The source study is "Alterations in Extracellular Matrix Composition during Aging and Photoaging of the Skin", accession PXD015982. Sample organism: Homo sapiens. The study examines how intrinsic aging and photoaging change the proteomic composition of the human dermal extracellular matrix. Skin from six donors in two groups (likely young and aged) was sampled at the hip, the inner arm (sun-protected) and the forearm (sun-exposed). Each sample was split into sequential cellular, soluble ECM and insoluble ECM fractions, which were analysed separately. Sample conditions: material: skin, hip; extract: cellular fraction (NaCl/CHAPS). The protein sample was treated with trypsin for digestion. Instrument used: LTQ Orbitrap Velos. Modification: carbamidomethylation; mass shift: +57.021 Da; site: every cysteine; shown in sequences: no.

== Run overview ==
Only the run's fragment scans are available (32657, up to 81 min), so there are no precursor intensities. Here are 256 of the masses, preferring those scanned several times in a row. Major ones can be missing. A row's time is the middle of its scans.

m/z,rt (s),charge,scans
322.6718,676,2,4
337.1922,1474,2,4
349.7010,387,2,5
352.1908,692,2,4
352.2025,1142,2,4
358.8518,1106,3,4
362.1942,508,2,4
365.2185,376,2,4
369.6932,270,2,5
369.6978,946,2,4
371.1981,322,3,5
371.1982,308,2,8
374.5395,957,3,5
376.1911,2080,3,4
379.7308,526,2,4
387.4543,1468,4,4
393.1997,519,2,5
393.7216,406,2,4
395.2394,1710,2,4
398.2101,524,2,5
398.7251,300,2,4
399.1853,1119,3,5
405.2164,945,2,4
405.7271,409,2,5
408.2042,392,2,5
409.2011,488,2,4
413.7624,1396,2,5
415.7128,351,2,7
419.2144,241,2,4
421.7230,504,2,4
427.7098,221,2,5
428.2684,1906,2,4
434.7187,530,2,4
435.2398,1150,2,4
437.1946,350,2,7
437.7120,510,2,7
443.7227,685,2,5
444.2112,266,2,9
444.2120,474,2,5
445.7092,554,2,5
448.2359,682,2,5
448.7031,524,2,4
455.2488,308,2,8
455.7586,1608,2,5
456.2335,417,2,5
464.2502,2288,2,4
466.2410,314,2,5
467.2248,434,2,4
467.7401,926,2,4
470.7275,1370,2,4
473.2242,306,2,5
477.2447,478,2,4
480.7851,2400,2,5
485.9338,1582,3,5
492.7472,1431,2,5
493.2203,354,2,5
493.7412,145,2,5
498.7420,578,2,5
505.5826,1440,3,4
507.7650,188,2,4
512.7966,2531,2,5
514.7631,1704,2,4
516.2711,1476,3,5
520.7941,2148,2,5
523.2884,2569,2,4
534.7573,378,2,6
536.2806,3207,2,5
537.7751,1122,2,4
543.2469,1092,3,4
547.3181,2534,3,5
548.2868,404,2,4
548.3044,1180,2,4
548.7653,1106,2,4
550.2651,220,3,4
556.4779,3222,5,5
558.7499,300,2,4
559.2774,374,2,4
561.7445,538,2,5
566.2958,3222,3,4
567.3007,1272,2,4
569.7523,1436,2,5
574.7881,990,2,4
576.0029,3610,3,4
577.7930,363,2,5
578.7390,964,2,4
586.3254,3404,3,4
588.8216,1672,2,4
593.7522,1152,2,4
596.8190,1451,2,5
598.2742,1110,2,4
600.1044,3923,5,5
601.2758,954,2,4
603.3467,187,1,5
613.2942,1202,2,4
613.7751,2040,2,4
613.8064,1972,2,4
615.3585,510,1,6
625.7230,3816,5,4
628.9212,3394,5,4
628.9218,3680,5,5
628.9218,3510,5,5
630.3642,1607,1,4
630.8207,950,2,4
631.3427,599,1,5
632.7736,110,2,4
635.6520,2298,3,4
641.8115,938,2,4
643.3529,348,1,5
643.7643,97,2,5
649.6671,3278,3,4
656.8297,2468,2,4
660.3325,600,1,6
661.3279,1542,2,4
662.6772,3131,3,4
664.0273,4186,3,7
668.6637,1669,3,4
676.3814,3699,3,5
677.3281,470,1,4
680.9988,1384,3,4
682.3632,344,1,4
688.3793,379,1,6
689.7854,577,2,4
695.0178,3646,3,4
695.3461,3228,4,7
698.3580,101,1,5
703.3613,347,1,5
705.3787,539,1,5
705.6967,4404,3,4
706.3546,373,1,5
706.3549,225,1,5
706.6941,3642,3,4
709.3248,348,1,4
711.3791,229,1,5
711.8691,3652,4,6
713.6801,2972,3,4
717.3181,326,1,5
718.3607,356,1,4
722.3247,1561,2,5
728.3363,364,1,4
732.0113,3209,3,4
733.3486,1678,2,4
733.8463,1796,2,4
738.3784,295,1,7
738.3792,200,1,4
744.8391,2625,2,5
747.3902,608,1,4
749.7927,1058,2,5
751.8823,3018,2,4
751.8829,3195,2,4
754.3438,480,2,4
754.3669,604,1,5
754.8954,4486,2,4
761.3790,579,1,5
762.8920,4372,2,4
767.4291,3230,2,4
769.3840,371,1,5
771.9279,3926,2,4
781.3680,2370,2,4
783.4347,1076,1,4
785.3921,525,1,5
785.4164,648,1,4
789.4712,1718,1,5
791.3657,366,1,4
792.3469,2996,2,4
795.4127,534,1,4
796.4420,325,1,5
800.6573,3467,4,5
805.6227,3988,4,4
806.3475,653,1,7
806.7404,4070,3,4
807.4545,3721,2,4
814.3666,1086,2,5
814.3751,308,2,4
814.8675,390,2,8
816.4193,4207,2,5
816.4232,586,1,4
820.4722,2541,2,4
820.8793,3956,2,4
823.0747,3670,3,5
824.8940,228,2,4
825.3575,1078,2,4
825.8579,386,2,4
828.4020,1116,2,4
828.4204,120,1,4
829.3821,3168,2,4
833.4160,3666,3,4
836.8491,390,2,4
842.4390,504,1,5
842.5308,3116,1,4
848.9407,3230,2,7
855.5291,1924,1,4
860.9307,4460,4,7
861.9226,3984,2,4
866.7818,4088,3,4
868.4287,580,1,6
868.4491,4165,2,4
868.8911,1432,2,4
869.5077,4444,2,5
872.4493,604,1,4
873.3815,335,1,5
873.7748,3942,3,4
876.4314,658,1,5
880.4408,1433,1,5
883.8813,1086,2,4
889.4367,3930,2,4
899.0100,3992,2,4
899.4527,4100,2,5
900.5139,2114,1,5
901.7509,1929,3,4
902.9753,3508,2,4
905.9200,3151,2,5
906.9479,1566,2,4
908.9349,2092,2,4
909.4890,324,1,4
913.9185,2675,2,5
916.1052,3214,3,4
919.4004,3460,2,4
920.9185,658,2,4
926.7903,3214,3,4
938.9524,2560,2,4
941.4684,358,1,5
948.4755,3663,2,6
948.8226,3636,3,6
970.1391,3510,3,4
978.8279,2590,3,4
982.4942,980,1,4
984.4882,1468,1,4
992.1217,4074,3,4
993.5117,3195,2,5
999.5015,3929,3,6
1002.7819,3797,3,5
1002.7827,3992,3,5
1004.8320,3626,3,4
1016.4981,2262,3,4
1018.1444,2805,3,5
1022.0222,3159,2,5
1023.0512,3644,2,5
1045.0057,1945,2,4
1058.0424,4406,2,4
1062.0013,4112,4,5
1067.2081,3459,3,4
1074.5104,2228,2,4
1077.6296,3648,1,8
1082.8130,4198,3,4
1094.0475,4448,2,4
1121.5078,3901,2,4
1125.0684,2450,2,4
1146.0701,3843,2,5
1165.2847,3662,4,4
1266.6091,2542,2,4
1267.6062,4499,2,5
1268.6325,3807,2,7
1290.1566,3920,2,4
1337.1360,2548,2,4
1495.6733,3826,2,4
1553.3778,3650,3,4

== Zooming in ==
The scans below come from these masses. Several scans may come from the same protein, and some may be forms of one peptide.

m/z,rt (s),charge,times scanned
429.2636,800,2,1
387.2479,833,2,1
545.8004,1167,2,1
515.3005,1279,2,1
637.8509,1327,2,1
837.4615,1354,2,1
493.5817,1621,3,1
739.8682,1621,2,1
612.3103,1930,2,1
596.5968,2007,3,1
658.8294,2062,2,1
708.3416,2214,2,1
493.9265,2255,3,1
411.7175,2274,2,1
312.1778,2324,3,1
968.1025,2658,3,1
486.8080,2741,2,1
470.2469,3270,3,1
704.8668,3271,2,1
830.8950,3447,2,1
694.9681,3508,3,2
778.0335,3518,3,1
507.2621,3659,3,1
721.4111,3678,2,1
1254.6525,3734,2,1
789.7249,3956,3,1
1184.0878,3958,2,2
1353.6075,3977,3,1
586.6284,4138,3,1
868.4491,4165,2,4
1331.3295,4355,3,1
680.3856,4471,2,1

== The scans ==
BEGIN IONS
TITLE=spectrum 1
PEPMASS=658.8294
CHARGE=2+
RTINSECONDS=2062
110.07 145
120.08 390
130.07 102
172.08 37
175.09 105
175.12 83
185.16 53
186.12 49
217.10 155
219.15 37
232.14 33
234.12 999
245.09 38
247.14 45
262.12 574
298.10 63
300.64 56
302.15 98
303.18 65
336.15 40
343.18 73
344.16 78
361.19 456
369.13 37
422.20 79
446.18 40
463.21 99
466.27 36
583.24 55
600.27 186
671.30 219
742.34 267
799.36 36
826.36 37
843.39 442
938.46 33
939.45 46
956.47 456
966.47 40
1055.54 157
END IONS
ID: NFVLTAAHCAGR, 99%
Labelled peaks: 110.07 -> immonium H; 120.08 -> immonium F; 175.12 -> y1; 219.15 -> FV-CO internal; 232.14 -> y2; 234.12 -> a2; 245.09 -> b2-NH3; 247.14 -> FV internal; 262.12 -> b2; 298.10 -> HC internal; 303.18 -> y3; 336.15 -> y6²⁺; 343.18 -> b3-H2O; 344.16 -> b3-NH3; 361.19 -> b3; 369.13 -> AHC internal; 422.20 -> y8²⁺; 446.18 -> y4-NH3; 463.21 -> y4; 583.24 -> y5-NH3; 600.27 -> y5; 671.30 -> y6; 742.34 -> y7; 826.36 -> y8-NH3; 843.39 -> y8; 938.46 -> y9-H2O; 939.45 -> y9-NH3; 956.47 -> y9; 1055.54 -> y10

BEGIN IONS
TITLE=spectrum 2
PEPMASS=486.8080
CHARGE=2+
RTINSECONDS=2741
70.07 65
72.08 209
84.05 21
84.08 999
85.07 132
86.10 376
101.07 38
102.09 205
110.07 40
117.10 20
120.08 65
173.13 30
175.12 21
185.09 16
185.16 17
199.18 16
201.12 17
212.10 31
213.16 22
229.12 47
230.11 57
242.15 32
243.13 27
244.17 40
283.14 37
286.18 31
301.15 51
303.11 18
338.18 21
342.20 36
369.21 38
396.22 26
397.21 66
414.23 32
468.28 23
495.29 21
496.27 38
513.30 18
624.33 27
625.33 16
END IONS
ID: TALDIKIAK, 60%
Labelled peaks: 84.08 -> immonium K-NH3; 86.10 -> immonium L/I; 201.12 -> y2-NH3; 286.18 -> b3; 496.27 -> b5-H2O

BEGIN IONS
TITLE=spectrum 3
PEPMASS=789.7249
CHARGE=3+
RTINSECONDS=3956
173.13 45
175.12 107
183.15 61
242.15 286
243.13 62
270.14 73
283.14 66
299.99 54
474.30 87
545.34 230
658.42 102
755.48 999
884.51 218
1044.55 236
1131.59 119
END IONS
ID: LQLEYCSLSAASCEPLASVLR, 90%
Labelled peaks: 175.12 -> y1; 242.15 -> b2; 243.13 -> LE internal; 474.30 -> y4; 545.34 -> y5; 658.42 -> y6; 755.48 -> y7; 884.51 -> y8; 1044.55 -> y9; 1131.59 -> y10

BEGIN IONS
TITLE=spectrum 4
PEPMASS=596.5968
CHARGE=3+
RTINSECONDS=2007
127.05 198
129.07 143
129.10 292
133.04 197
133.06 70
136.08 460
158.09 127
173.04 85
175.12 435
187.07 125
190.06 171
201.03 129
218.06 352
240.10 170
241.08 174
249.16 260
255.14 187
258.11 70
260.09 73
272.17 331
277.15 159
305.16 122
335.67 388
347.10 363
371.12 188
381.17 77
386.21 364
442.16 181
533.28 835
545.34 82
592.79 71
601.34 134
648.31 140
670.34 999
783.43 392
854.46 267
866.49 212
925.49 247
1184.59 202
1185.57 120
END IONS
ID: CGEEQGSDAALHFNPR, 99%
Labelled peaks: 133.04 -> a1; 158.09 -> y1-NH3; 175.12 -> y1; 187.07 -> GE internal; 190.06 -> a2; 218.06 -> b2; 240.10 -> EQ-H2O internal; 255.14 -> y2-NH3; 258.11 -> EQ internal; 260.09 -> GSD internal; 272.17 -> y2; 335.67 -> y5²⁺; 347.10 -> b3; 386.21 -> y3; 533.28 -> y4; 592.79 -> y11²⁺; 648.31 -> y12-NH3²⁺; 670.34 -> y5; 783.43 -> y6; 854.46 -> y7; 925.49 -> y8; 1184.59 -> y11

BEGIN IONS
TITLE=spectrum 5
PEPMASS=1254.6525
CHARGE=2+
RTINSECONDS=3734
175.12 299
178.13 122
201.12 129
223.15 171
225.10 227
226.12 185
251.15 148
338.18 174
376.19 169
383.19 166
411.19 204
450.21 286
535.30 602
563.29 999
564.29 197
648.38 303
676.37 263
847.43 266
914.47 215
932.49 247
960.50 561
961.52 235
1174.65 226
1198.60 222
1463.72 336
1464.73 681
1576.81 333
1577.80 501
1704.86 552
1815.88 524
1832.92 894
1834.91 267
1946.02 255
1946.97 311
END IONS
ID: IPQSHIQQICETILTSGENLAR, 90%
Labelled peaks: 175.12 -> y1; 223.15 -> HI-CO internal; 225.10 -> SH internal; 226.12 -> PQ internal; 251.15 -> HI internal; 338.18 -> SHI internal; 450.21 -> PQSH internal; 535.30 -> a5; 563.29 -> b5; 648.38 -> a6; 676.37 -> b6; 847.43 -> y8; 914.47 -> b8-H2O; 932.49 -> b8; 960.50 -> y9; 1174.65 -> y11; 1463.72 -> y13; 1576.81 -> y14; 1704.86 -> y15; 1815.88 -> y16-NH3; 1832.92 -> y16; 1946.02 -> y17

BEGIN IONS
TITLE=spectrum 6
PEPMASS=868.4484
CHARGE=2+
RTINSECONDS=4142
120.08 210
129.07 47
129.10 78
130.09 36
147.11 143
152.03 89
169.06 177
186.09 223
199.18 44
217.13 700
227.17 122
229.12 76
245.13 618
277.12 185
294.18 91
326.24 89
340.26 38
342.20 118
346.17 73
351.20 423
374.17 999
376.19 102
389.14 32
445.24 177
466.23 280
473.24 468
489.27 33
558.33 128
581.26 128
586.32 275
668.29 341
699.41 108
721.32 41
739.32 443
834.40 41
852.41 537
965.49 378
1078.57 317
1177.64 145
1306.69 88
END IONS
ID: GQPFEVLIIASDDGFK, 99%
Labelled peaks: 120.08 -> immonium F; 129.10 -> y1-H2O; 130.09 -> y1-NH3; 147.11 -> y1; 169.06 -> b2-NH3; 186.09 -> b2; 199.18 -> LI-CO internal; 217.13 -> PF-CO internal; 227.17 -> LI internal; 229.12 -> EV internal; 245.13 -> PF internal; 277.12 -> FE internal; 294.18 -> y2; 326.24 -> VLI internal; 340.26 -> LII internal; 342.20 -> EVL internal; 351.20 -> y3; 374.17 -> PFE internal; 376.19 -> FEV internal; 466.23 -> y4; 473.24 -> PFEV internal; 489.27 -> FEVL internal; 581.26 -> y5; 586.32 -> PFEVL internal; 668.29 -> y6; 699.41 -> PFEVLI internal; 721.32 -> y7-H2O; 739.32 -> y7; 834.40 -> y8-H2O; 852.41 -> y8; 965.49 -> y9; 1078.57 -> y10; 1177.64 -> y11; 1306.69 -> y12

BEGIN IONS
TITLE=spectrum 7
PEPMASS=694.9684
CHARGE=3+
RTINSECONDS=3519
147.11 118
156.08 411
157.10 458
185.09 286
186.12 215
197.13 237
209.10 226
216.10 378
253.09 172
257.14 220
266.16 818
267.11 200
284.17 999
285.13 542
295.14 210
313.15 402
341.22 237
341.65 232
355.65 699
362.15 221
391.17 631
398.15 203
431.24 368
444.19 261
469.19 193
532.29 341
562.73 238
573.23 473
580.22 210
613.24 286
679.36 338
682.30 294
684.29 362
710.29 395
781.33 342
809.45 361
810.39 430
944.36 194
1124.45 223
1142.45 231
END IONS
ID: PSQMEHAMETMMFTFHK, 99%
Labelled peaks: 147.11 -> y1; 157.10 -> a2; 185.09 -> b2; 209.10 -> HA internal; 216.10 -> SQ internal; 257.14 -> FH-CO internal; 266.16 -> y2-H2O; 267.11 -> EH internal; 284.17 -> y2; 285.13 -> FH internal; 295.14 -> b3-H2O; 313.15 -> b3; 355.65 -> b6²⁺; 391.17 -> b7²⁺; 398.15 -> MEH internal; 431.24 -> y3; 444.19 -> b4; 469.19 -> MEHA internal; 532.29 -> y4; 562.73 -> b10-H2O²⁺; 573.23 -> b5; 679.36 -> y5; 682.30 -> a6; 710.29 -> b6; 781.33 -> b7; 810.39 -> y6; 1124.45 -> b10-H2O; 1142.45 -> b10

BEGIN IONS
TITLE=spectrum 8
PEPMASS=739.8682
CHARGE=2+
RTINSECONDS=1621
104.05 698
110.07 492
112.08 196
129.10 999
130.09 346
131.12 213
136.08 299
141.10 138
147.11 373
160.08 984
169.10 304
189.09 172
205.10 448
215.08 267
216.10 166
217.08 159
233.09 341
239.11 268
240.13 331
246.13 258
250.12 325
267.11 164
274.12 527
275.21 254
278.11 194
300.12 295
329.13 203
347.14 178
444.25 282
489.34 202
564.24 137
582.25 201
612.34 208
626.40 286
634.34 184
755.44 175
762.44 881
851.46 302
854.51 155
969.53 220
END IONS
ID: MTNYDVEHTIKK, 99%
Labelled peaks: 104.05 -> immonium M; 110.07 -> immonium H; 129.10 -> y1-H2O; 130.09 -> y1-NH3; 136.08 -> immonium Y; 147.11 -> y1; 205.10 -> a2; 215.08 -> b2-H2O; 233.09 -> b2; 275.21 -> y2; 329.13 -> b3-H2O; 347.14 -> b3; 489.34 -> y4; 626.40 -> y5; 755.44 -> y6; 854.51 -> y7; 969.53 -> y8

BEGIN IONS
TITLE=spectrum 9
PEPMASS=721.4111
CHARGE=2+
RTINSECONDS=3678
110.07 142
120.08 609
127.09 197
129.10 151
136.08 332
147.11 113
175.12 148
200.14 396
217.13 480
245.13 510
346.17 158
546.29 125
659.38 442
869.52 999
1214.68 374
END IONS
ID: NLPFTPILASVNR, 90%
Labelled peaks: 120.08 -> immonium F; 175.12 -> y1; 200.14 -> a2; 217.13 -> PF-CO internal; 245.13 -> PF internal; 346.17 -> PFT internal; 546.29 -> y5; 659.38 -> y6; 869.52 -> y8; 1214.68 -> y11

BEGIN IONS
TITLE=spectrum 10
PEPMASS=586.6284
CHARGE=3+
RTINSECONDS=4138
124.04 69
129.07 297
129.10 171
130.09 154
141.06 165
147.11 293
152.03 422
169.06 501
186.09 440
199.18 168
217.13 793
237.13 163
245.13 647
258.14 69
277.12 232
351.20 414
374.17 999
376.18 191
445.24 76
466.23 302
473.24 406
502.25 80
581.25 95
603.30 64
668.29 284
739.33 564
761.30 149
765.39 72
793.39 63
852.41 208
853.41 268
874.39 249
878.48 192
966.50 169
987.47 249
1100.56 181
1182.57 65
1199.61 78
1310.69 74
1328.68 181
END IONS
ID: not identified

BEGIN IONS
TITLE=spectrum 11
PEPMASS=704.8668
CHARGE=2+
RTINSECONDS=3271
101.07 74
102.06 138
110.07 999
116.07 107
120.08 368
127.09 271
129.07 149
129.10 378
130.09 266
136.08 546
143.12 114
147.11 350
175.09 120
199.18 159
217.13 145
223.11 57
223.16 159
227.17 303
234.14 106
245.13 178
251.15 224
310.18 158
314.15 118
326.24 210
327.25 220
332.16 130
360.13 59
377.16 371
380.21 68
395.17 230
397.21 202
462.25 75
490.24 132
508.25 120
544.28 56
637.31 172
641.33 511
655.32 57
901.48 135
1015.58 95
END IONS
ID: EQHLFLPFSYK, 99%
Labelled peaks: 101.07 -> immonium Q; 102.06 -> a1; 110.07 -> immonium H; 120.08 -> immonium F; 129.10 -> y1-H2O; 130.09 -> y1-NH3; 136.08 -> immonium Y; 147.11 -> y1; 217.13 -> PF-CO internal; 223.16 -> HL-CO internal; 245.13 -> PF internal; 251.15 -> HL internal; 310.18 -> y2; 314.15 -> PFS-H2O internal; 332.16 -> PFS internal; 377.16 -> b3-H2O; 395.17 -> b3; 397.21 -> y3; 490.24 -> b4-H2O; 508.25 -> b4; 544.28 -> y4; 637.31 -> b5-H2O; 641.33 -> y5; 655.32 -> b5; 901.48 -> y7

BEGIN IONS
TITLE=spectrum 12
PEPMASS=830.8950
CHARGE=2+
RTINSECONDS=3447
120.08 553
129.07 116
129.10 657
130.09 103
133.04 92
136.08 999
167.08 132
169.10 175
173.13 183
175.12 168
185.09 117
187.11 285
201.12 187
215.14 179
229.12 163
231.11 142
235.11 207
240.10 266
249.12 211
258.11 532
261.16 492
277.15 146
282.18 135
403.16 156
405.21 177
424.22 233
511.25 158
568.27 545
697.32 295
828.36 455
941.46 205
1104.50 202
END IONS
ID: VSLEQYLMEGSYNK, 99%
Labelled peaks: 129.10 -> y1-H2O; 130.09 -> y1-NH3; 136.08 -> immonium Y; 169.10 -> b2-H2O; 173.13 -> SL-CO internal; 187.11 -> b2; 201.12 -> SL internal; 240.10 -> EQ-H2O internal; 258.11 -> EQ internal; 261.16 -> y2; 277.15 -> YL internal; 282.18 -> b3-H2O; 405.21 -> QYL internal; 424.22 -> y3; 511.25 -> y4; 568.27 -> y5; 697.32 -> y6; 828.36 -> y7; 941.46 -> y8; 1104.50 -> y9

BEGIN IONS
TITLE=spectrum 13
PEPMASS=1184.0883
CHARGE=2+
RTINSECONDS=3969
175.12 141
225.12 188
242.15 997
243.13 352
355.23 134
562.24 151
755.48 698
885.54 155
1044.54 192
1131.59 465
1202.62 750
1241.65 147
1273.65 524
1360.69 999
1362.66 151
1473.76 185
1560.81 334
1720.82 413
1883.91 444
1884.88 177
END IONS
The same neutral mass as scan 3, in a different charge state and at about the same time. Recurring here: scan 3's b2, y1, y7, y9 and y10.
ID: LQLEYCSLSAASCEPLASVLR, 99%
Labelled peaks: 175.12 -> y1; 225.12 -> b2-NH3; 242.15 -> b2; 243.13 -> LE internal; 355.23 -> b3; 755.48 -> y7; 1044.54 -> y9; 1131.59 -> y10; 1202.62 -> y11; 1273.65 -> y12; 1360.69 -> y13; 1473.76 -> y14; 1560.81 -> y15; 1720.82 -> y16; 1883.91 -> y17

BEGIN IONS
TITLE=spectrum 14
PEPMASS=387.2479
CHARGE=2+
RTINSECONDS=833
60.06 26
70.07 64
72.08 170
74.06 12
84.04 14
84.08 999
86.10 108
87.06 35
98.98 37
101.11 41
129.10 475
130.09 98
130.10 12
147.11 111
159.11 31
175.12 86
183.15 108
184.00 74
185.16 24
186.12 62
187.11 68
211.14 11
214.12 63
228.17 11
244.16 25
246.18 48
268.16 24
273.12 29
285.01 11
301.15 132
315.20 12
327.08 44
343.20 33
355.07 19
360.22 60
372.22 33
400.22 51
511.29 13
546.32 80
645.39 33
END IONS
ID: KVSVNVK, 99%
Labelled peaks: 72.08 -> immonium V; 84.08 -> immonium K-NH3; 87.06 -> immonium N; 101.11 -> a1; 129.10 -> y1-H2O; 130.09 -> y1-NH3; 147.11 -> y1; 211.14 -> b2-NH3; 228.17 -> b2; 246.18 -> y2; 301.15 -> SVN internal; 315.20 -> b3; 343.20 -> y3-NH3; 360.22 -> y3; 400.22 -> VSVN internal; 511.29 -> b5-NH3; 546.32 -> y5; 645.39 -> y6

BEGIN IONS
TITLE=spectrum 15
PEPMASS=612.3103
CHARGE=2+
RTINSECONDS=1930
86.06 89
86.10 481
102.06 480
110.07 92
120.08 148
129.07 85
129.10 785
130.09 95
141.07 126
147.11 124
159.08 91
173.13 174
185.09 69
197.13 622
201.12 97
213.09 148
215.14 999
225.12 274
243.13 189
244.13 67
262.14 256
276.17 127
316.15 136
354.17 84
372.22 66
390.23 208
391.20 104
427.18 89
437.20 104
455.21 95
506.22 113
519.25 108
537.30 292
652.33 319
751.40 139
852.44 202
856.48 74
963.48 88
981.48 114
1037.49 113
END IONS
ID: ELETVDFKDK, 99%
Labelled peaks: 86.10 -> immonium L/I; 102.06 -> a1; 120.08 -> immonium F; 129.10 -> y1-H2O; 130.09 -> y1-NH3; 147.11 -> y1; 173.13 -> TV-CO internal; 201.12 -> TV internal; 215.14 -> a2; 225.12 -> b2-H2O; 243.13 -> b2; 244.13 -> y2-H2O; 262.14 -> y2; 276.17 -> FK internal; 316.15 -> TVD internal; 354.17 -> b3-H2O; 372.22 -> y3-H2O; 390.23 -> y3; 391.20 -> DFK internal; 455.21 -> b4-H2O; 506.22 -> DFKD internal; 537.30 -> y4; 652.33 -> y5; 751.40 -> y6; 852.44 -> y7; 963.48 -> y8-H2O; 981.48 -> y8

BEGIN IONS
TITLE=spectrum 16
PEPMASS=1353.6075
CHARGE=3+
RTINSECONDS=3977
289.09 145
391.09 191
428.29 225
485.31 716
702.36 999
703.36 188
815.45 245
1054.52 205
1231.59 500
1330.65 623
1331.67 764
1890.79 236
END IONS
ID: VEIWHGGSWGTVCDDSWDLDDAQVVCQQLGCGPALK, 60%
Labelled peaks: 289.09 -> CQ internal; 391.09 -> CDD internal; 428.29 -> y4; 485.31 -> y5; 702.36 -> y7; 815.45 -> y8; 1054.52 -> y10-NH3; 1231.59 -> y11; 1330.65 -> y12

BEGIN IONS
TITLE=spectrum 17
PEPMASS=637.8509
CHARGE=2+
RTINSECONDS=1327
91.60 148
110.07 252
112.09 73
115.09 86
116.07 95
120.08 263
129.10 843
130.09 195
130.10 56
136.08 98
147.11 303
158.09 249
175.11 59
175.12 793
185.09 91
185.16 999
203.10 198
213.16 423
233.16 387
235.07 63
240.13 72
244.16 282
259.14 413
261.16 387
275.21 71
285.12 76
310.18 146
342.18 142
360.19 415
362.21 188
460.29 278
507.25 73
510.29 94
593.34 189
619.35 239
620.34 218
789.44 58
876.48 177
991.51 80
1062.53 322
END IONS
ID: VLADSSLEGQKK, 99%
Labelled peaks: 129.10 -> y1-H2O; 130.09 -> y1-NH3; 147.11 -> y1; 185.16 -> a2; 213.16 -> b2; 275.21 -> y2; 460.29 -> y4; 789.44 -> y7; 876.48 -> y8; 991.51 -> y9; 1062.53 -> y10

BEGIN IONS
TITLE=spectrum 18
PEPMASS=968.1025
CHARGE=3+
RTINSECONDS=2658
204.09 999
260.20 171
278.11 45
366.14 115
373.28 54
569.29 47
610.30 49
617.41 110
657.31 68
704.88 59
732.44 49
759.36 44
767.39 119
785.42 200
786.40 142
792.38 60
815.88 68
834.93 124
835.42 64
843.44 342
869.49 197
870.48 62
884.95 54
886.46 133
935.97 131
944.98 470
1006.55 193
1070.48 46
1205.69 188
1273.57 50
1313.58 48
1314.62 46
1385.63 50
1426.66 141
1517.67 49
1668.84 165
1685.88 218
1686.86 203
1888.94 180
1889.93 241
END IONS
ID: YN[Glycan:HexNAc2Hex5]TSTLHHDIMLLK, 90%
Labelled peaks: 204.09 -> ox HexNAc; 260.20 -> y2; 278.11 -> b2; 366.14 -> ox HexHexNAc; 373.28 -> y3; 617.41 -> y5; 657.31 -> b11²⁺; 704.88 -> y12²⁺; 732.44 -> y6; 843.44 -> Y0²⁺; 869.49 -> y7; 944.98 -> Y1²⁺; 1006.55 -> y8; 1313.58 -> b11; 1426.66 -> b12; 1685.88 -> Y0; 1888.94 -> Y1; 1889.93 -> Y1+i

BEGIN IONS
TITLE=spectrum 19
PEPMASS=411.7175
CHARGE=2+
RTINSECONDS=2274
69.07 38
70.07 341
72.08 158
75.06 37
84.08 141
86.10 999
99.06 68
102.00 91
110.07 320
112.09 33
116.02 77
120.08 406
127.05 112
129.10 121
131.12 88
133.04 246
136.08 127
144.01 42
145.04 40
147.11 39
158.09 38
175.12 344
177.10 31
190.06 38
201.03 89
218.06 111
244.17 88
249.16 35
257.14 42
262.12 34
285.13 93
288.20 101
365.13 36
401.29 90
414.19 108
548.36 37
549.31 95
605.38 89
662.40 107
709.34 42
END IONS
ID: CGGFLIR, 98%
Labelled peaks: 86.10 -> immonium L/I; 112.09 -> immonium R-NH3; 120.08 -> immonium F; 133.04 -> a1; 158.09 -> y1-NH3; 175.12 -> y1; 190.06 -> a2; 218.06 -> b2; 262.12 -> GGF internal; 288.20 -> y2; 401.29 -> y3; 548.36 -> y4; 605.38 -> y5; 662.40 -> y6

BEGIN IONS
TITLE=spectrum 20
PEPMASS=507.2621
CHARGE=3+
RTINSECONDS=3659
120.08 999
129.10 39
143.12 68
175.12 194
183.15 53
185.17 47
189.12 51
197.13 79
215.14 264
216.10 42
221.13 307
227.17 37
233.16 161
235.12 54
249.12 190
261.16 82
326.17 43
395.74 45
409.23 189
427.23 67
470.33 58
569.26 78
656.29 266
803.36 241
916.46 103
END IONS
ID: ELTFLLFSCPHR, 99%
Labelled peaks: 120.08 -> immonium F; 175.12 -> y1; 215.14 -> a2; 221.13 -> TF-CO internal; 227.17 -> LL internal; 233.16 -> FL-CO internal; 235.12 -> PH internal; 249.12 -> TF internal; 261.16 -> FL internal; 326.17 -> b3-H2O; 409.23 -> y3; 569.26 -> y4; 656.29 -> y5; 803.36 -> y6

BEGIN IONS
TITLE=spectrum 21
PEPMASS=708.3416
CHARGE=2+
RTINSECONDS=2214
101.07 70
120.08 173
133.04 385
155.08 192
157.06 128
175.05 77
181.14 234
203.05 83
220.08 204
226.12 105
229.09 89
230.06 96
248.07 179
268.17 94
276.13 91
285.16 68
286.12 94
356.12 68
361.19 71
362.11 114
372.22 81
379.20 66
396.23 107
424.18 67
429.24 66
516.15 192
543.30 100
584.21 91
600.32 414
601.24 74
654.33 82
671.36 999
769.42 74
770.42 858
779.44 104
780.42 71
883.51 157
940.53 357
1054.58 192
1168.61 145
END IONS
ID: no peptide assigned

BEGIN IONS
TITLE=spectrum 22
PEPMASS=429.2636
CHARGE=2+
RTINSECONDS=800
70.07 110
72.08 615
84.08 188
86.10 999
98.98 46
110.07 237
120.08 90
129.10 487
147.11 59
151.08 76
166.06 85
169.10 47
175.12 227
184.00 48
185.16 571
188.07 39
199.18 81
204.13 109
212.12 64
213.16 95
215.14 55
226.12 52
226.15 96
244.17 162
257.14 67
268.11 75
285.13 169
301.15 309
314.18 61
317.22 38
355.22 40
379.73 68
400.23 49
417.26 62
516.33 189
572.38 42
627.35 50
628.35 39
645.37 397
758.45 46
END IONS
ID: VIENVKR, 90%
Labelled peaks: 72.08 -> immonium V; 84.08 -> immonium K-NH3; 86.10 -> immonium L/I; 175.12 -> y1; 185.16 -> a2; 213.16 -> b2; 314.18 -> y5-H2O²⁺; 379.73 -> y6²⁺; 516.33 -> y4; 627.35 -> y5-H2O; 645.37 -> y5; 758.45 -> y6

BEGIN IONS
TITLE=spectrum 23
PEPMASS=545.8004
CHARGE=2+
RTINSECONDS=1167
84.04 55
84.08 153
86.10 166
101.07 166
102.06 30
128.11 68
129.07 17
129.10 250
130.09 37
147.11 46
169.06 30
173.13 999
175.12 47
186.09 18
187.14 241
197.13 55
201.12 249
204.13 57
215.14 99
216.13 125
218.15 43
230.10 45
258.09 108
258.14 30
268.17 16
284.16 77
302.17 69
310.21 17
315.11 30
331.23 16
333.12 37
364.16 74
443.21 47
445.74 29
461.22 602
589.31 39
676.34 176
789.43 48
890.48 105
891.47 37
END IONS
ID: TVTISKPCGK, 99%
Labelled peaks: 84.08 -> immonium K-NH3; 86.10 -> immonium L/I; 129.10 -> y1-H2O; 130.09 -> y1-NH3; 147.11 -> y1; 173.13 -> a2; 187.14 -> TI-CO internal; 197.13 -> TI-H2O internal; 201.12 -> b2; 204.13 -> y2; 215.14 -> TI internal; 216.13 -> SK internal; 230.10 -> PC-CO internal; 258.09 -> PC internal; 284.16 -> b3-H2O; 302.17 -> b3; 315.11 -> PCG internal; 364.16 -> y3; 443.21 -> y4-H2O; 445.74 -> y8²⁺; 461.22 -> y4; 589.31 -> y5; 676.34 -> y6; 789.43 -> y7; 890.48 -> y8

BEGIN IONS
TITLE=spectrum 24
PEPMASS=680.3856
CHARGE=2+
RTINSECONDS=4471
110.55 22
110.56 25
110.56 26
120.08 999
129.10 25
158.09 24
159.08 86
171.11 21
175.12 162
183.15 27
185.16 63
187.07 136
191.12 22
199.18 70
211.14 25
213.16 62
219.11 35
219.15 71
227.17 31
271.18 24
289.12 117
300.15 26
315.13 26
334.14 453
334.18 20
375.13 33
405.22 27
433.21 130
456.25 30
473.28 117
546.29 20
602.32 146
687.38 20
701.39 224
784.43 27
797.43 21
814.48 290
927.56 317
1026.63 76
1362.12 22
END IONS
ID: DAFVILVENALR, 99%
Labelled peaks: 120.08 -> immonium F; 158.09 -> y1-NH3; 159.08 -> a2; 175.12 -> y1; 185.16 -> VI-CO internal; 187.07 -> b2; 191.12 -> AF-CO internal; 199.18 -> IL-CO internal; 213.16 -> VI internal; 219.11 -> AF internal; 227.17 -> IL internal; 271.18 -> y2-NH3; 315.13 -> ENA internal; 334.14 -> b3; 433.21 -> b4; 456.25 -> y4-NH3; 473.28 -> y4; 546.29 -> b5; 602.32 -> y5; 701.39 -> y6; 814.48 -> y7; 927.56 -> y8; 1026.63 -> y9

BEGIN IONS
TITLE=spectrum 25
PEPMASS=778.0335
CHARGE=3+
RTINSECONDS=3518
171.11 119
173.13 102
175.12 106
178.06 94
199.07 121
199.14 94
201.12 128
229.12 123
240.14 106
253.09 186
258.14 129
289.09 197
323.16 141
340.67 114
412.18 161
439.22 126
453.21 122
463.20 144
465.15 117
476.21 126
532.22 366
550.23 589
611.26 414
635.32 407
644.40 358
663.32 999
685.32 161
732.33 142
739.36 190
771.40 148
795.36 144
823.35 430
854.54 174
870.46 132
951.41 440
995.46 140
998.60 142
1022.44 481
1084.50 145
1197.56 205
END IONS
ID: M[Oxidation]YGIS[Dehydrated]LCQAILDETKGDYEK, 65%
Labelled peaks: 171.11 -> GI internal; 201.12 -> LD-CO internal; 229.12 -> LD internal; 240.14 -> GIS[Dehydrated] internal; 258.14 -> y2-H2O; 289.09 -> CQ internal; 439.22 -> y3; 463.20 -> b4-H2O; 532.22 -> b5-H2O; 550.23 -> b5; 611.26 -> y5; 635.32 -> a6; 663.32 -> b6; 739.36 -> y6; 795.36 -> a7; 823.35 -> b7; 951.41 -> b8; 1022.44 -> b9; 1197.56 -> y10

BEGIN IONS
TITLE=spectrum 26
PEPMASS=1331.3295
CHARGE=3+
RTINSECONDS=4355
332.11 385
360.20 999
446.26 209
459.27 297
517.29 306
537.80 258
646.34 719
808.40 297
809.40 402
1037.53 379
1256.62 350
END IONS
ID: M[Oxidation]LVVLLQGTREEDDVVSEDLVQQDVQDLYEAGELK, 60%
Labelled peaks: 332.11 -> SED internal; 360.20 -> b3; 446.26 -> y4; 459.27 -> b4; 517.29 -> y5; 646.34 -> y6; 808.40 -> b14²⁺; 809.40 -> y7; 1037.53 -> y9

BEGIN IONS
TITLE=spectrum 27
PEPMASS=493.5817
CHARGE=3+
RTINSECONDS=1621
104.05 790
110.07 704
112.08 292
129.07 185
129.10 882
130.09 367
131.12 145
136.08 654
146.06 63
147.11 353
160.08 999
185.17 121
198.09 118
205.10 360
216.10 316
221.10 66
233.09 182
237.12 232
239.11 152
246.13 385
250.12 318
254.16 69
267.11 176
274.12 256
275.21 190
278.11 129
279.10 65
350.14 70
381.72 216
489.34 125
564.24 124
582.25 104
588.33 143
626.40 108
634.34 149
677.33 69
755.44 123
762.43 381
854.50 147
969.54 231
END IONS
Same neutral mass as scan 8, at another charge and at about the same time. Recurring here: that scan's b2, y1, y2, y4, y5, y6, y7 and y8.
ID: MTNYDVEHTIKK, 99%
Labelled peaks: 104.05 -> immonium M; 110.07 -> immonium H; 129.10 -> y1-H2O; 130.09 -> y1-NH3; 136.08 -> immonium Y; 147.11 -> y1; 198.09 -> TN-H2O internal; 205.10 -> a2; 216.10 -> TN internal; 221.10 -> HT-H2O internal; 233.09 -> b2; 239.11 -> HT internal; 250.12 -> NY-CO internal; 267.11 -> EH internal; 275.21 -> y2; 278.11 -> NY internal; 279.10 -> YD internal; 489.34 -> y4; 626.40 -> y5; 755.44 -> y6; 854.50 -> y7; 969.54 -> y8

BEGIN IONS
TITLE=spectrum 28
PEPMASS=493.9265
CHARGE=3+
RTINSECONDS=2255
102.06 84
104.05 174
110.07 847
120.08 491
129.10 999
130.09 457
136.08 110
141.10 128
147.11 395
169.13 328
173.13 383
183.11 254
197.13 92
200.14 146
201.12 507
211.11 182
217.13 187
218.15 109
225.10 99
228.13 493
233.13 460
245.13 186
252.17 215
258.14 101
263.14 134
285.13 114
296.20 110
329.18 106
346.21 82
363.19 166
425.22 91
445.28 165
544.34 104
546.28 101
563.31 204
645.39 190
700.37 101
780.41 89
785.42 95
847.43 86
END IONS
ID: M[Oxidation]IKPFFHSLSEK, 99%
Labelled peaks: 102.06 -> immonium E; 104.05 -> immonium M; 110.07 -> immonium H; 120.08 -> immonium F; 129.10 -> y1-H2O; 130.09 -> y1-NH3; 147.11 -> y1; 197.13 -> b2-CH4SO; 233.13 -> a2; 258.14 -> y2-H2O; 363.19 -> y3; 546.28 -> y9²⁺; 563.31 -> y5; 700.37 -> y6; 780.41 -> b6; 847.43 -> y7

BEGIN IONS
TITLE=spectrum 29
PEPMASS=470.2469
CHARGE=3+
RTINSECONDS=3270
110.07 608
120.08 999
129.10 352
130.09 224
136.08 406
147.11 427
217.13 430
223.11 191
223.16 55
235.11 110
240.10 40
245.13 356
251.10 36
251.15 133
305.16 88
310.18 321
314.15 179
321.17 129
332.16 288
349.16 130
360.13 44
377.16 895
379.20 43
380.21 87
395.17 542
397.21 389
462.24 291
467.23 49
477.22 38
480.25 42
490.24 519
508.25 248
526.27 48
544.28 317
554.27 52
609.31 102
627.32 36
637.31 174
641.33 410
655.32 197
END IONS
Same neutral mass as scan 11, in a different charge state and at about the same time. Recurring here: that scan's b3, b4, b5, y1, y2, y3, y4 and y5.
ID: EQHLFLPFSYK, 99%
Labelled peaks: 110.07 -> immonium H; 120.08 -> immonium F; 129.10 -> y1-H2O; 130.09 -> y1-NH3; 136.08 -> immonium Y; 147.11 -> y1; 217.13 -> PF-CO internal; 223.11 -> SY-CO internal; 223.16 -> HL-CO internal; 235.11 -> FS internal; 240.10 -> b2-H2O; 245.13 -> PF internal; 251.10 -> SY internal; 251.15 -> HL internal; 310.18 -> y2; 314.15 -> PFS-H2O internal; 321.17 -> y5²⁺; 332.16 -> PFS internal; 377.16 -> b3-H2O; 395.17 -> b3; 397.21 -> y3; 480.25 -> a4; 490.24 -> b4-H2O; 508.25 -> b4; 526.27 -> y4-H2O; 544.28 -> y4; 627.32 -> a5; 637.31 -> b5-H2O; 641.33 -> y5; 655.32 -> b5

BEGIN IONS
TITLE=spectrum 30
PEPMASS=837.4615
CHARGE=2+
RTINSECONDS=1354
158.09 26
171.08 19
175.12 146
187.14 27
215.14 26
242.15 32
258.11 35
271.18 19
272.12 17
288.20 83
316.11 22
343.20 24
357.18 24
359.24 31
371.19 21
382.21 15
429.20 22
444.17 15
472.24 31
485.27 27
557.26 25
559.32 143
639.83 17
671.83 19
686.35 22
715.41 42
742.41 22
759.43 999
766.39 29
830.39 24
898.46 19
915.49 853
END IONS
ID: QLEMSAEAERLKLR, 25%; alternatively GAPVSVYQLVVKEER, 5%
Labelled peaks (first sequence): 158.09 -> y1-NH3; 175.12 -> y1; 242.15 -> b2; 271.18 -> y2-NH3; 288.20 -> y2; 343.20 -> a3; 371.19 -> b3

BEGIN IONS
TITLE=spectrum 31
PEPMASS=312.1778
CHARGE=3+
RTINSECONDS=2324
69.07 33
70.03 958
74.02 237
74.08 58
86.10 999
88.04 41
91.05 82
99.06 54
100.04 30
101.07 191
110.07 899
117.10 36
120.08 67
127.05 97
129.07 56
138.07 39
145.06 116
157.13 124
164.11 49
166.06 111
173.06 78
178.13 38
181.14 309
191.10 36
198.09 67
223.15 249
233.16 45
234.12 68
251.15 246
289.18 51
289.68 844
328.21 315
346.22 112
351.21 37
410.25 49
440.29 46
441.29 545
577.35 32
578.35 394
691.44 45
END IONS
ID: DQIKKM[Oxidation]R, 60%
Labelled peaks: 86.10 -> immonium L/I; 88.04 -> a1; 101.07 -> immonium Q; 289.68 -> y4²⁺; 346.22 -> y5²⁺; 410.25 -> y6²⁺; 578.35 -> y4; 691.44 -> y5

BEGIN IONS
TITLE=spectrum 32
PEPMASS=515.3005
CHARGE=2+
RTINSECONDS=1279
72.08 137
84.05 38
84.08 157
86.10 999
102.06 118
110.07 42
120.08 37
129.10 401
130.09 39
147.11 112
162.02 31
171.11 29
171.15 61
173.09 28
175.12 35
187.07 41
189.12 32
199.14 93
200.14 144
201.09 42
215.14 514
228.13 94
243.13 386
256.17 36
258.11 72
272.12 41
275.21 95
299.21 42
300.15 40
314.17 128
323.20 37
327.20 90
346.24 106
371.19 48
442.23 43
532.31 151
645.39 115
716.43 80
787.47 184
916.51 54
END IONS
ID: LEAALGEAKK, 99%
Labelled peaks: 84.05 -> immonium E-H2O; 84.08 -> immonium K-NH3; 86.10 -> immonium L/I; 102.06 -> immonium E; 129.10 -> y1-H2O; 130.09 -> y1-NH3; 147.11 -> y1; 171.11 -> LG internal; 173.09 -> EA-CO internal; 187.07 -> GE internal; 200.14 -> AK internal; 201.09 -> EA internal; 215.14 -> a2; 243.13 -> b2; 256.17 -> AAL internal; 258.11 -> GEA internal; 272.12 -> EAA internal; 275.21 -> y2; 300.15 -> LGE internal; 314.17 -> b3; 323.20 -> y6²⁺; 346.24 -> y3; 371.19 -> ALGE internal; 532.31 -> y5; 645.39 -> y6; 716.43 -> y7; 787.47 -> y8; 916.51 -> y9

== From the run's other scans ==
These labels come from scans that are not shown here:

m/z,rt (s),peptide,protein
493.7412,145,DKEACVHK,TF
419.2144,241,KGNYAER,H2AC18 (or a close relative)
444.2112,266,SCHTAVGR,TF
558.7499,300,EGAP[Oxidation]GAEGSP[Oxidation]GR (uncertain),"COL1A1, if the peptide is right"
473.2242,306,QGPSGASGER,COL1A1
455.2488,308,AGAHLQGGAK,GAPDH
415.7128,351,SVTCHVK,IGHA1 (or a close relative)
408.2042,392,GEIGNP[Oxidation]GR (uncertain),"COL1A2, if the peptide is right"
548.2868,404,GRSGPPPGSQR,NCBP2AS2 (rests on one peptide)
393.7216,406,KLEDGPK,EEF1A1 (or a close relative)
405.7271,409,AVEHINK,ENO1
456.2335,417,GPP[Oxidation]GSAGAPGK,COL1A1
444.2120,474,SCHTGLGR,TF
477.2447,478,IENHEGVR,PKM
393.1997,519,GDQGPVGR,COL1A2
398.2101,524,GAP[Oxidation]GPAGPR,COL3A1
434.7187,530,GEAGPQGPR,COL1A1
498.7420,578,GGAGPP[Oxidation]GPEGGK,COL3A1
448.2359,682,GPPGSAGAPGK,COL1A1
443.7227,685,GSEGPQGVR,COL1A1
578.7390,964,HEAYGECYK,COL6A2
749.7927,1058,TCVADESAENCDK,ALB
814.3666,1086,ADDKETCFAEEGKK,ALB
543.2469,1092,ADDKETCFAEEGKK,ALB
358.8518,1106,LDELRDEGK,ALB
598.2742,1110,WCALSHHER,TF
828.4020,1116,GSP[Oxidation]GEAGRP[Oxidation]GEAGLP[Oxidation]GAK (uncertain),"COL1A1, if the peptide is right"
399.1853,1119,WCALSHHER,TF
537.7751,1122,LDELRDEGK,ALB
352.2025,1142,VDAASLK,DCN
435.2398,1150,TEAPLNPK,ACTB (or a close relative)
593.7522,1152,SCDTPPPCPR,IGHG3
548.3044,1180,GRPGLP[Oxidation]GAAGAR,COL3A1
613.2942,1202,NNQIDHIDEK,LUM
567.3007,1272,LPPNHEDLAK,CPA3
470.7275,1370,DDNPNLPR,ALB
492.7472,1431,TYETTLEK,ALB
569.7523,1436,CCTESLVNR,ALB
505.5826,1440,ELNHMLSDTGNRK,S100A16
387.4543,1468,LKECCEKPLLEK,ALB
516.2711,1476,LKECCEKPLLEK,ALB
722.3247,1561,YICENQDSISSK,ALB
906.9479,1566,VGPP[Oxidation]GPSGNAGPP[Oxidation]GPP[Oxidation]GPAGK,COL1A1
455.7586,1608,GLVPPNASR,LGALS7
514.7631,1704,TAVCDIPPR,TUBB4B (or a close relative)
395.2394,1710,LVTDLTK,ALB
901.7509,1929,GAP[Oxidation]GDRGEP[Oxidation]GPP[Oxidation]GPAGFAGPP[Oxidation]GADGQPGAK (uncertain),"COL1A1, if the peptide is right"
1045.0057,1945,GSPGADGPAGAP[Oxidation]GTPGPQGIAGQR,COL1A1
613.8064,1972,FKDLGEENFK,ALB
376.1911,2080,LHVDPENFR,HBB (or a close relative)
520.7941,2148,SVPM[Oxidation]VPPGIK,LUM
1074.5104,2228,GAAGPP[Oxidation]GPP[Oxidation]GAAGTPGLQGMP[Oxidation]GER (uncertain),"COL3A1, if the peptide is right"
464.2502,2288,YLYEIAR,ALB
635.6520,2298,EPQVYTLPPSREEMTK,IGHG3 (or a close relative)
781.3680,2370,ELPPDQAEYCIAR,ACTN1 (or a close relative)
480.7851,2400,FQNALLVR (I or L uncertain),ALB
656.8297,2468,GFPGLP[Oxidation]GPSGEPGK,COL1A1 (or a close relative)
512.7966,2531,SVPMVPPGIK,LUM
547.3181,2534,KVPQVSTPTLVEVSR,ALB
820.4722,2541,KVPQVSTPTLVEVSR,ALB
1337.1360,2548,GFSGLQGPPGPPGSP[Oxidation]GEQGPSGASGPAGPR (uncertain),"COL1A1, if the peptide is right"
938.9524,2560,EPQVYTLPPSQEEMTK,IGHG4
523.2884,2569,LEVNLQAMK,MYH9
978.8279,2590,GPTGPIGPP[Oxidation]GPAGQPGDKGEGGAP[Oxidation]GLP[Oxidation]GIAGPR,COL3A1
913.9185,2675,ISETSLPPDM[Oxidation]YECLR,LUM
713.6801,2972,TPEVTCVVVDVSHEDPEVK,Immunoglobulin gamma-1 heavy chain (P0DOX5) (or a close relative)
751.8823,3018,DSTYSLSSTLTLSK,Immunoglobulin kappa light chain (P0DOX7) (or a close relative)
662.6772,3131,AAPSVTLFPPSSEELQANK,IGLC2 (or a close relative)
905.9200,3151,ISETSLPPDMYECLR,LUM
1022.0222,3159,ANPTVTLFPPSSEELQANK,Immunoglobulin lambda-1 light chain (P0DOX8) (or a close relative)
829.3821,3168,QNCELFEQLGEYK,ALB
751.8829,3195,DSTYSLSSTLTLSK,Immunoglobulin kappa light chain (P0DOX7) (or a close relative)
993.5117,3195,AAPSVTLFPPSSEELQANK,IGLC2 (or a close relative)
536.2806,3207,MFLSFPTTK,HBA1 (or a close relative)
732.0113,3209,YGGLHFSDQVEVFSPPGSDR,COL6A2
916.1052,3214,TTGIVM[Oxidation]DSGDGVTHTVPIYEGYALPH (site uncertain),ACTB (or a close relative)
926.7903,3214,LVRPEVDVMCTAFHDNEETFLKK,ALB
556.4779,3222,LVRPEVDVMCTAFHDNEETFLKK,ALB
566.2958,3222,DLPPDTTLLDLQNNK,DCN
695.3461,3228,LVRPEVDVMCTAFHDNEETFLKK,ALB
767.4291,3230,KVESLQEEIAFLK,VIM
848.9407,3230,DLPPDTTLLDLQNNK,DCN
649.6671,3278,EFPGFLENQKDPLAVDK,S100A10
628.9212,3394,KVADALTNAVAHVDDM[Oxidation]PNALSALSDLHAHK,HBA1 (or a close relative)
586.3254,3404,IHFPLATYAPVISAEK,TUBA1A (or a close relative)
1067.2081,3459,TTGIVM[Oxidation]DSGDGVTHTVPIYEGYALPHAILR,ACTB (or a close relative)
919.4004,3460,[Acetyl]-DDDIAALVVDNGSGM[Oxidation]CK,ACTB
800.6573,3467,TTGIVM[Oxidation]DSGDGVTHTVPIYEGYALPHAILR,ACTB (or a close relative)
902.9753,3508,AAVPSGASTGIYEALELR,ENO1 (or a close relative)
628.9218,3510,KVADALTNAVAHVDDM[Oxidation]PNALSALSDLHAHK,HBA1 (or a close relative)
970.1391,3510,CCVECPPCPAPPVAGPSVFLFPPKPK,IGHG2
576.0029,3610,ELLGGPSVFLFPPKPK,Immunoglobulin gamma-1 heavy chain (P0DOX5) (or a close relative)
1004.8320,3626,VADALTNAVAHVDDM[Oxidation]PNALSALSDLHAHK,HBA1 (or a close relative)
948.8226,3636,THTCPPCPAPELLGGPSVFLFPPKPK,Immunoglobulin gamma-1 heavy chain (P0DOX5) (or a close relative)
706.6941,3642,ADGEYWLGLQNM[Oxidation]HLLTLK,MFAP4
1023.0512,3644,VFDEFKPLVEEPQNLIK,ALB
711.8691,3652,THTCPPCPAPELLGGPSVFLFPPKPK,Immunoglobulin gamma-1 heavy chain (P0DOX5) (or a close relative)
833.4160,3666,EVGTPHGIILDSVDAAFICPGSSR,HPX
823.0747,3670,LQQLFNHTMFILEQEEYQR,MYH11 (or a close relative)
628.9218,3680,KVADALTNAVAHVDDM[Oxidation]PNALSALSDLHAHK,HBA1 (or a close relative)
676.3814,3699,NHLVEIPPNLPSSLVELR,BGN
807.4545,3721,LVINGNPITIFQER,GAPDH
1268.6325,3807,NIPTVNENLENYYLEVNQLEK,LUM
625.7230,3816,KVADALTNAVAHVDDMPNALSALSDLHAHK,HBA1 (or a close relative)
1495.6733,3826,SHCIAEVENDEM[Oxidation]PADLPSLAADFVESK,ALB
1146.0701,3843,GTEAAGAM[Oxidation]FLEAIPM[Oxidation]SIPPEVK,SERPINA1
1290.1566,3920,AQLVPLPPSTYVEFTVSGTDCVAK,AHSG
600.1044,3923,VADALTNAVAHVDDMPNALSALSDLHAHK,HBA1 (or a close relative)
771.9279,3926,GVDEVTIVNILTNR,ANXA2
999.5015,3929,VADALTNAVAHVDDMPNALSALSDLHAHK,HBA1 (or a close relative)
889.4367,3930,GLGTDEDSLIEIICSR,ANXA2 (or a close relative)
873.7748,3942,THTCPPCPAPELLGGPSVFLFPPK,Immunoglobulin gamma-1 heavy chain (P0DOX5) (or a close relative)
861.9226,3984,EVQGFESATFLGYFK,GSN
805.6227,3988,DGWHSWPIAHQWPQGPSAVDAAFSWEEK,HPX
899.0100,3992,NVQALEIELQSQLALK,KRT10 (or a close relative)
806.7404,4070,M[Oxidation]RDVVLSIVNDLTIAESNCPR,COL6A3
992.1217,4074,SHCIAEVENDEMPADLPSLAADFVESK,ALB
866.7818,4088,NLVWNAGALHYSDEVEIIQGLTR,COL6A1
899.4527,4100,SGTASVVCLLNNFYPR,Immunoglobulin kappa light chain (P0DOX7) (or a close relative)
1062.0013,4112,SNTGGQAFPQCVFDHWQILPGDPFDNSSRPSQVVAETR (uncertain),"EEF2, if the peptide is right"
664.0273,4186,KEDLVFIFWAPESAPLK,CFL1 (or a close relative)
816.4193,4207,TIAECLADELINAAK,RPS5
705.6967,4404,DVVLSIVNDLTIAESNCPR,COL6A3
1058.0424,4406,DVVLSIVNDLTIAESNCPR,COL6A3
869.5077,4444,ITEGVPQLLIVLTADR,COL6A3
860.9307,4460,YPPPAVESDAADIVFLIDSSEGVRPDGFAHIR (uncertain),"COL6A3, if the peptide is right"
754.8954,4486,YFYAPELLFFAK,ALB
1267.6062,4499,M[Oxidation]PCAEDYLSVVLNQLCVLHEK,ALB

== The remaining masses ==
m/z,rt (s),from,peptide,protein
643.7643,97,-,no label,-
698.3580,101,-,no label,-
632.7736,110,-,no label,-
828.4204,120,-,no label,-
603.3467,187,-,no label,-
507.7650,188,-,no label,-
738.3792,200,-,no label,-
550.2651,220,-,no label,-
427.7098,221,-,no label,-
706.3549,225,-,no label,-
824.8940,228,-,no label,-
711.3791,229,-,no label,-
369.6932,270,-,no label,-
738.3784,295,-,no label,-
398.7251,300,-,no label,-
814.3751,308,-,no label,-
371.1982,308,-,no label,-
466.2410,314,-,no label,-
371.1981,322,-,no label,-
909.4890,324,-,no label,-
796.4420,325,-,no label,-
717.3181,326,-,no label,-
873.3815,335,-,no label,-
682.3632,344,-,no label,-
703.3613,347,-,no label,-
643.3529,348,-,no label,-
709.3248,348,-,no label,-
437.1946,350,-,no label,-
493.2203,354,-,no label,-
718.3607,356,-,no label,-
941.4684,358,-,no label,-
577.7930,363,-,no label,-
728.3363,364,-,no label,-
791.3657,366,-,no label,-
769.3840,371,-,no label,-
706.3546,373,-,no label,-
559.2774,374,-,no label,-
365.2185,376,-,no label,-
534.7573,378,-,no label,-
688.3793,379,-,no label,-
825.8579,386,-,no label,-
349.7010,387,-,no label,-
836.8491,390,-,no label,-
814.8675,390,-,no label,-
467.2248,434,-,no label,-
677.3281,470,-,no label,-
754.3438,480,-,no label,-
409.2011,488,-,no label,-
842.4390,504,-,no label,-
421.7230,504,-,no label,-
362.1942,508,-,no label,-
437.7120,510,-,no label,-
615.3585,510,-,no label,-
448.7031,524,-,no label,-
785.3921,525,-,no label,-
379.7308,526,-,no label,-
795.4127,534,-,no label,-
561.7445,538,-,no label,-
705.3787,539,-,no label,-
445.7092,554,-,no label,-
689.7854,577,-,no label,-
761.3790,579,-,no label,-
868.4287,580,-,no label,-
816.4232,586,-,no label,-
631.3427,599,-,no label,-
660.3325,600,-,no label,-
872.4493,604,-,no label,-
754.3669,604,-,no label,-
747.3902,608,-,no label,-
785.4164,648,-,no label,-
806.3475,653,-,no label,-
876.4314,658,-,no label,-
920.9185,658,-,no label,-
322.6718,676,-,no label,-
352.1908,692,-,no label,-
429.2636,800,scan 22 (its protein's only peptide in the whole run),VIENVKR,ZSWIM8 (rests on one peptide)
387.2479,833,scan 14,KVSVNVK,CAVIN1
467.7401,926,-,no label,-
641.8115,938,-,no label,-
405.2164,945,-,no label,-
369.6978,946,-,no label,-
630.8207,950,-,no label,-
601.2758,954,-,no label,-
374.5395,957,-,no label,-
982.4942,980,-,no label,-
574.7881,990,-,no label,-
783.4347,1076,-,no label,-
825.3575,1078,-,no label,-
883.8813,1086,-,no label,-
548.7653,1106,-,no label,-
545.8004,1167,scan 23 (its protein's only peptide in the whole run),TVTISKPCGK,PTN (rests on one peptide)
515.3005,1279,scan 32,LEAALGEAKK,LMNA
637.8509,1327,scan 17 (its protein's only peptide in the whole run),VLADSSLEGQKK,SERPINB12 (rests on one peptide)
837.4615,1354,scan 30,QLEMSAEAERLKLR (only a guess),-
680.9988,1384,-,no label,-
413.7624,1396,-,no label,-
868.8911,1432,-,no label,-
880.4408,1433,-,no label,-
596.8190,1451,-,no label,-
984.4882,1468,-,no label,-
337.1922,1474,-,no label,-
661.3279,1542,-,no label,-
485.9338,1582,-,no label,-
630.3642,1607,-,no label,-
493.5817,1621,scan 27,MTNYDVEHTIKK,ANXA6
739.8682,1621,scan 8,MTNYDVEHTIKK,ANXA6
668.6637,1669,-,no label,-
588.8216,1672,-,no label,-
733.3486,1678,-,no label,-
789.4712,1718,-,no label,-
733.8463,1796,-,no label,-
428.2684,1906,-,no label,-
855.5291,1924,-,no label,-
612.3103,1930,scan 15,ELETVDFKDK,SERPINB5
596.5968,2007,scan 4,CGEEQGSDAALHFNPR,LGALS7
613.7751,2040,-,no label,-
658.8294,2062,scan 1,NFVLTAAHCAGR,CMA1
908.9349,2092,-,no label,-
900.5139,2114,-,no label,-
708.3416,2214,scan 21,no label,-
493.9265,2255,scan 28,M[Oxidation]IKPFFHSLSEK,TXN
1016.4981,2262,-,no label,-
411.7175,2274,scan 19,CGGFLIR,CMA1 (or a close relative)
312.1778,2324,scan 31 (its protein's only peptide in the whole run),DQIKKM[Oxidation]R (uncertain),"CHMP5, if the peptide is right (rests on one peptide)"
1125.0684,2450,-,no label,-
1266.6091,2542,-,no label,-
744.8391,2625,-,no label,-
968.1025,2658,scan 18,YN[Glycan:HexNAc2Hex5]TSTLHHDIMLLK,CMA1
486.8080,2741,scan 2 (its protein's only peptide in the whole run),TALDIKIAK (uncertain),"CACNA1E (or a close relative), if the peptide is right (rests on one peptide)"
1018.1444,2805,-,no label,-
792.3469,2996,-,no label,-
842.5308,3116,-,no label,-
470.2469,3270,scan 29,EQHLFLPFSYK,APOB
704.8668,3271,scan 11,EQHLFLPFSYK,APOB
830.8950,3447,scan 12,VSLEQYLMEGSYNK,PSMD8
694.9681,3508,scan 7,PSQMEHAMETMMFTFHK,S100A10
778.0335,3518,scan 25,M[Oxidation]YGIS[Dehydrated]LCQAILDETKGDYEK (uncertain),"ANXA1, if the peptide is right"
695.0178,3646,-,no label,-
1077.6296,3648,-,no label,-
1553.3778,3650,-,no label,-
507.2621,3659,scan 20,ELTFLLFSCPHR,FCGRT
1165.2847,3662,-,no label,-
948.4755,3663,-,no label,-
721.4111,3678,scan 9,NLPFTPILASVNR,SLC44A1
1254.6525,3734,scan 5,IPQSHIQQICETILTSGENLAR,LANCL1
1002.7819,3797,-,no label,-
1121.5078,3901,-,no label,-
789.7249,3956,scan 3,LQLEYCSLSAASCEPLASVLR,RNH1
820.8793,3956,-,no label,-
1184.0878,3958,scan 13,LQLEYCSLSAASCEPLASVLR,RNH1
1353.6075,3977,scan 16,VEIWHGGSWGTVCDDSWDLDDAQVVCQQLGCGPALK (uncertain),"CD163, if the peptide is right"
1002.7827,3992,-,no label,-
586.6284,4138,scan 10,no label,-
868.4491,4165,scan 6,GQPFEVLIIASDDGFK,LGALS7
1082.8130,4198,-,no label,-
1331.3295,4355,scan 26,M[Oxidation]LVVLLQGTREEDDVVSEDLVQQDVQDLYEAGELK (uncertain),"ANXA6, if the peptide is right"
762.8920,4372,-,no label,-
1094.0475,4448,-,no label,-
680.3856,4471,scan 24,DAFVILVENALR,SLC44A1

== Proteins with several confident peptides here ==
- Scans 1, 18 and 19: 3 peptides of Chymase (CMA1, P23946). These scans cover residues 51-57, 59-70 and 102-115 of its 247 residues. 1 of the peptides could also come from a close relative.
- Scans 4 and 6: 2 peptides of Galectin-7 (LGALS7, P47929). These scans cover residues 39-54 and 84-99 of its 136 residues.
- Scans 9 and 24: 2 peptides of Choline transporter-like protein 1 (SLC44A1, Q8WWI5). These scans cover residues 422-434 and 517-528 of its 657 residues.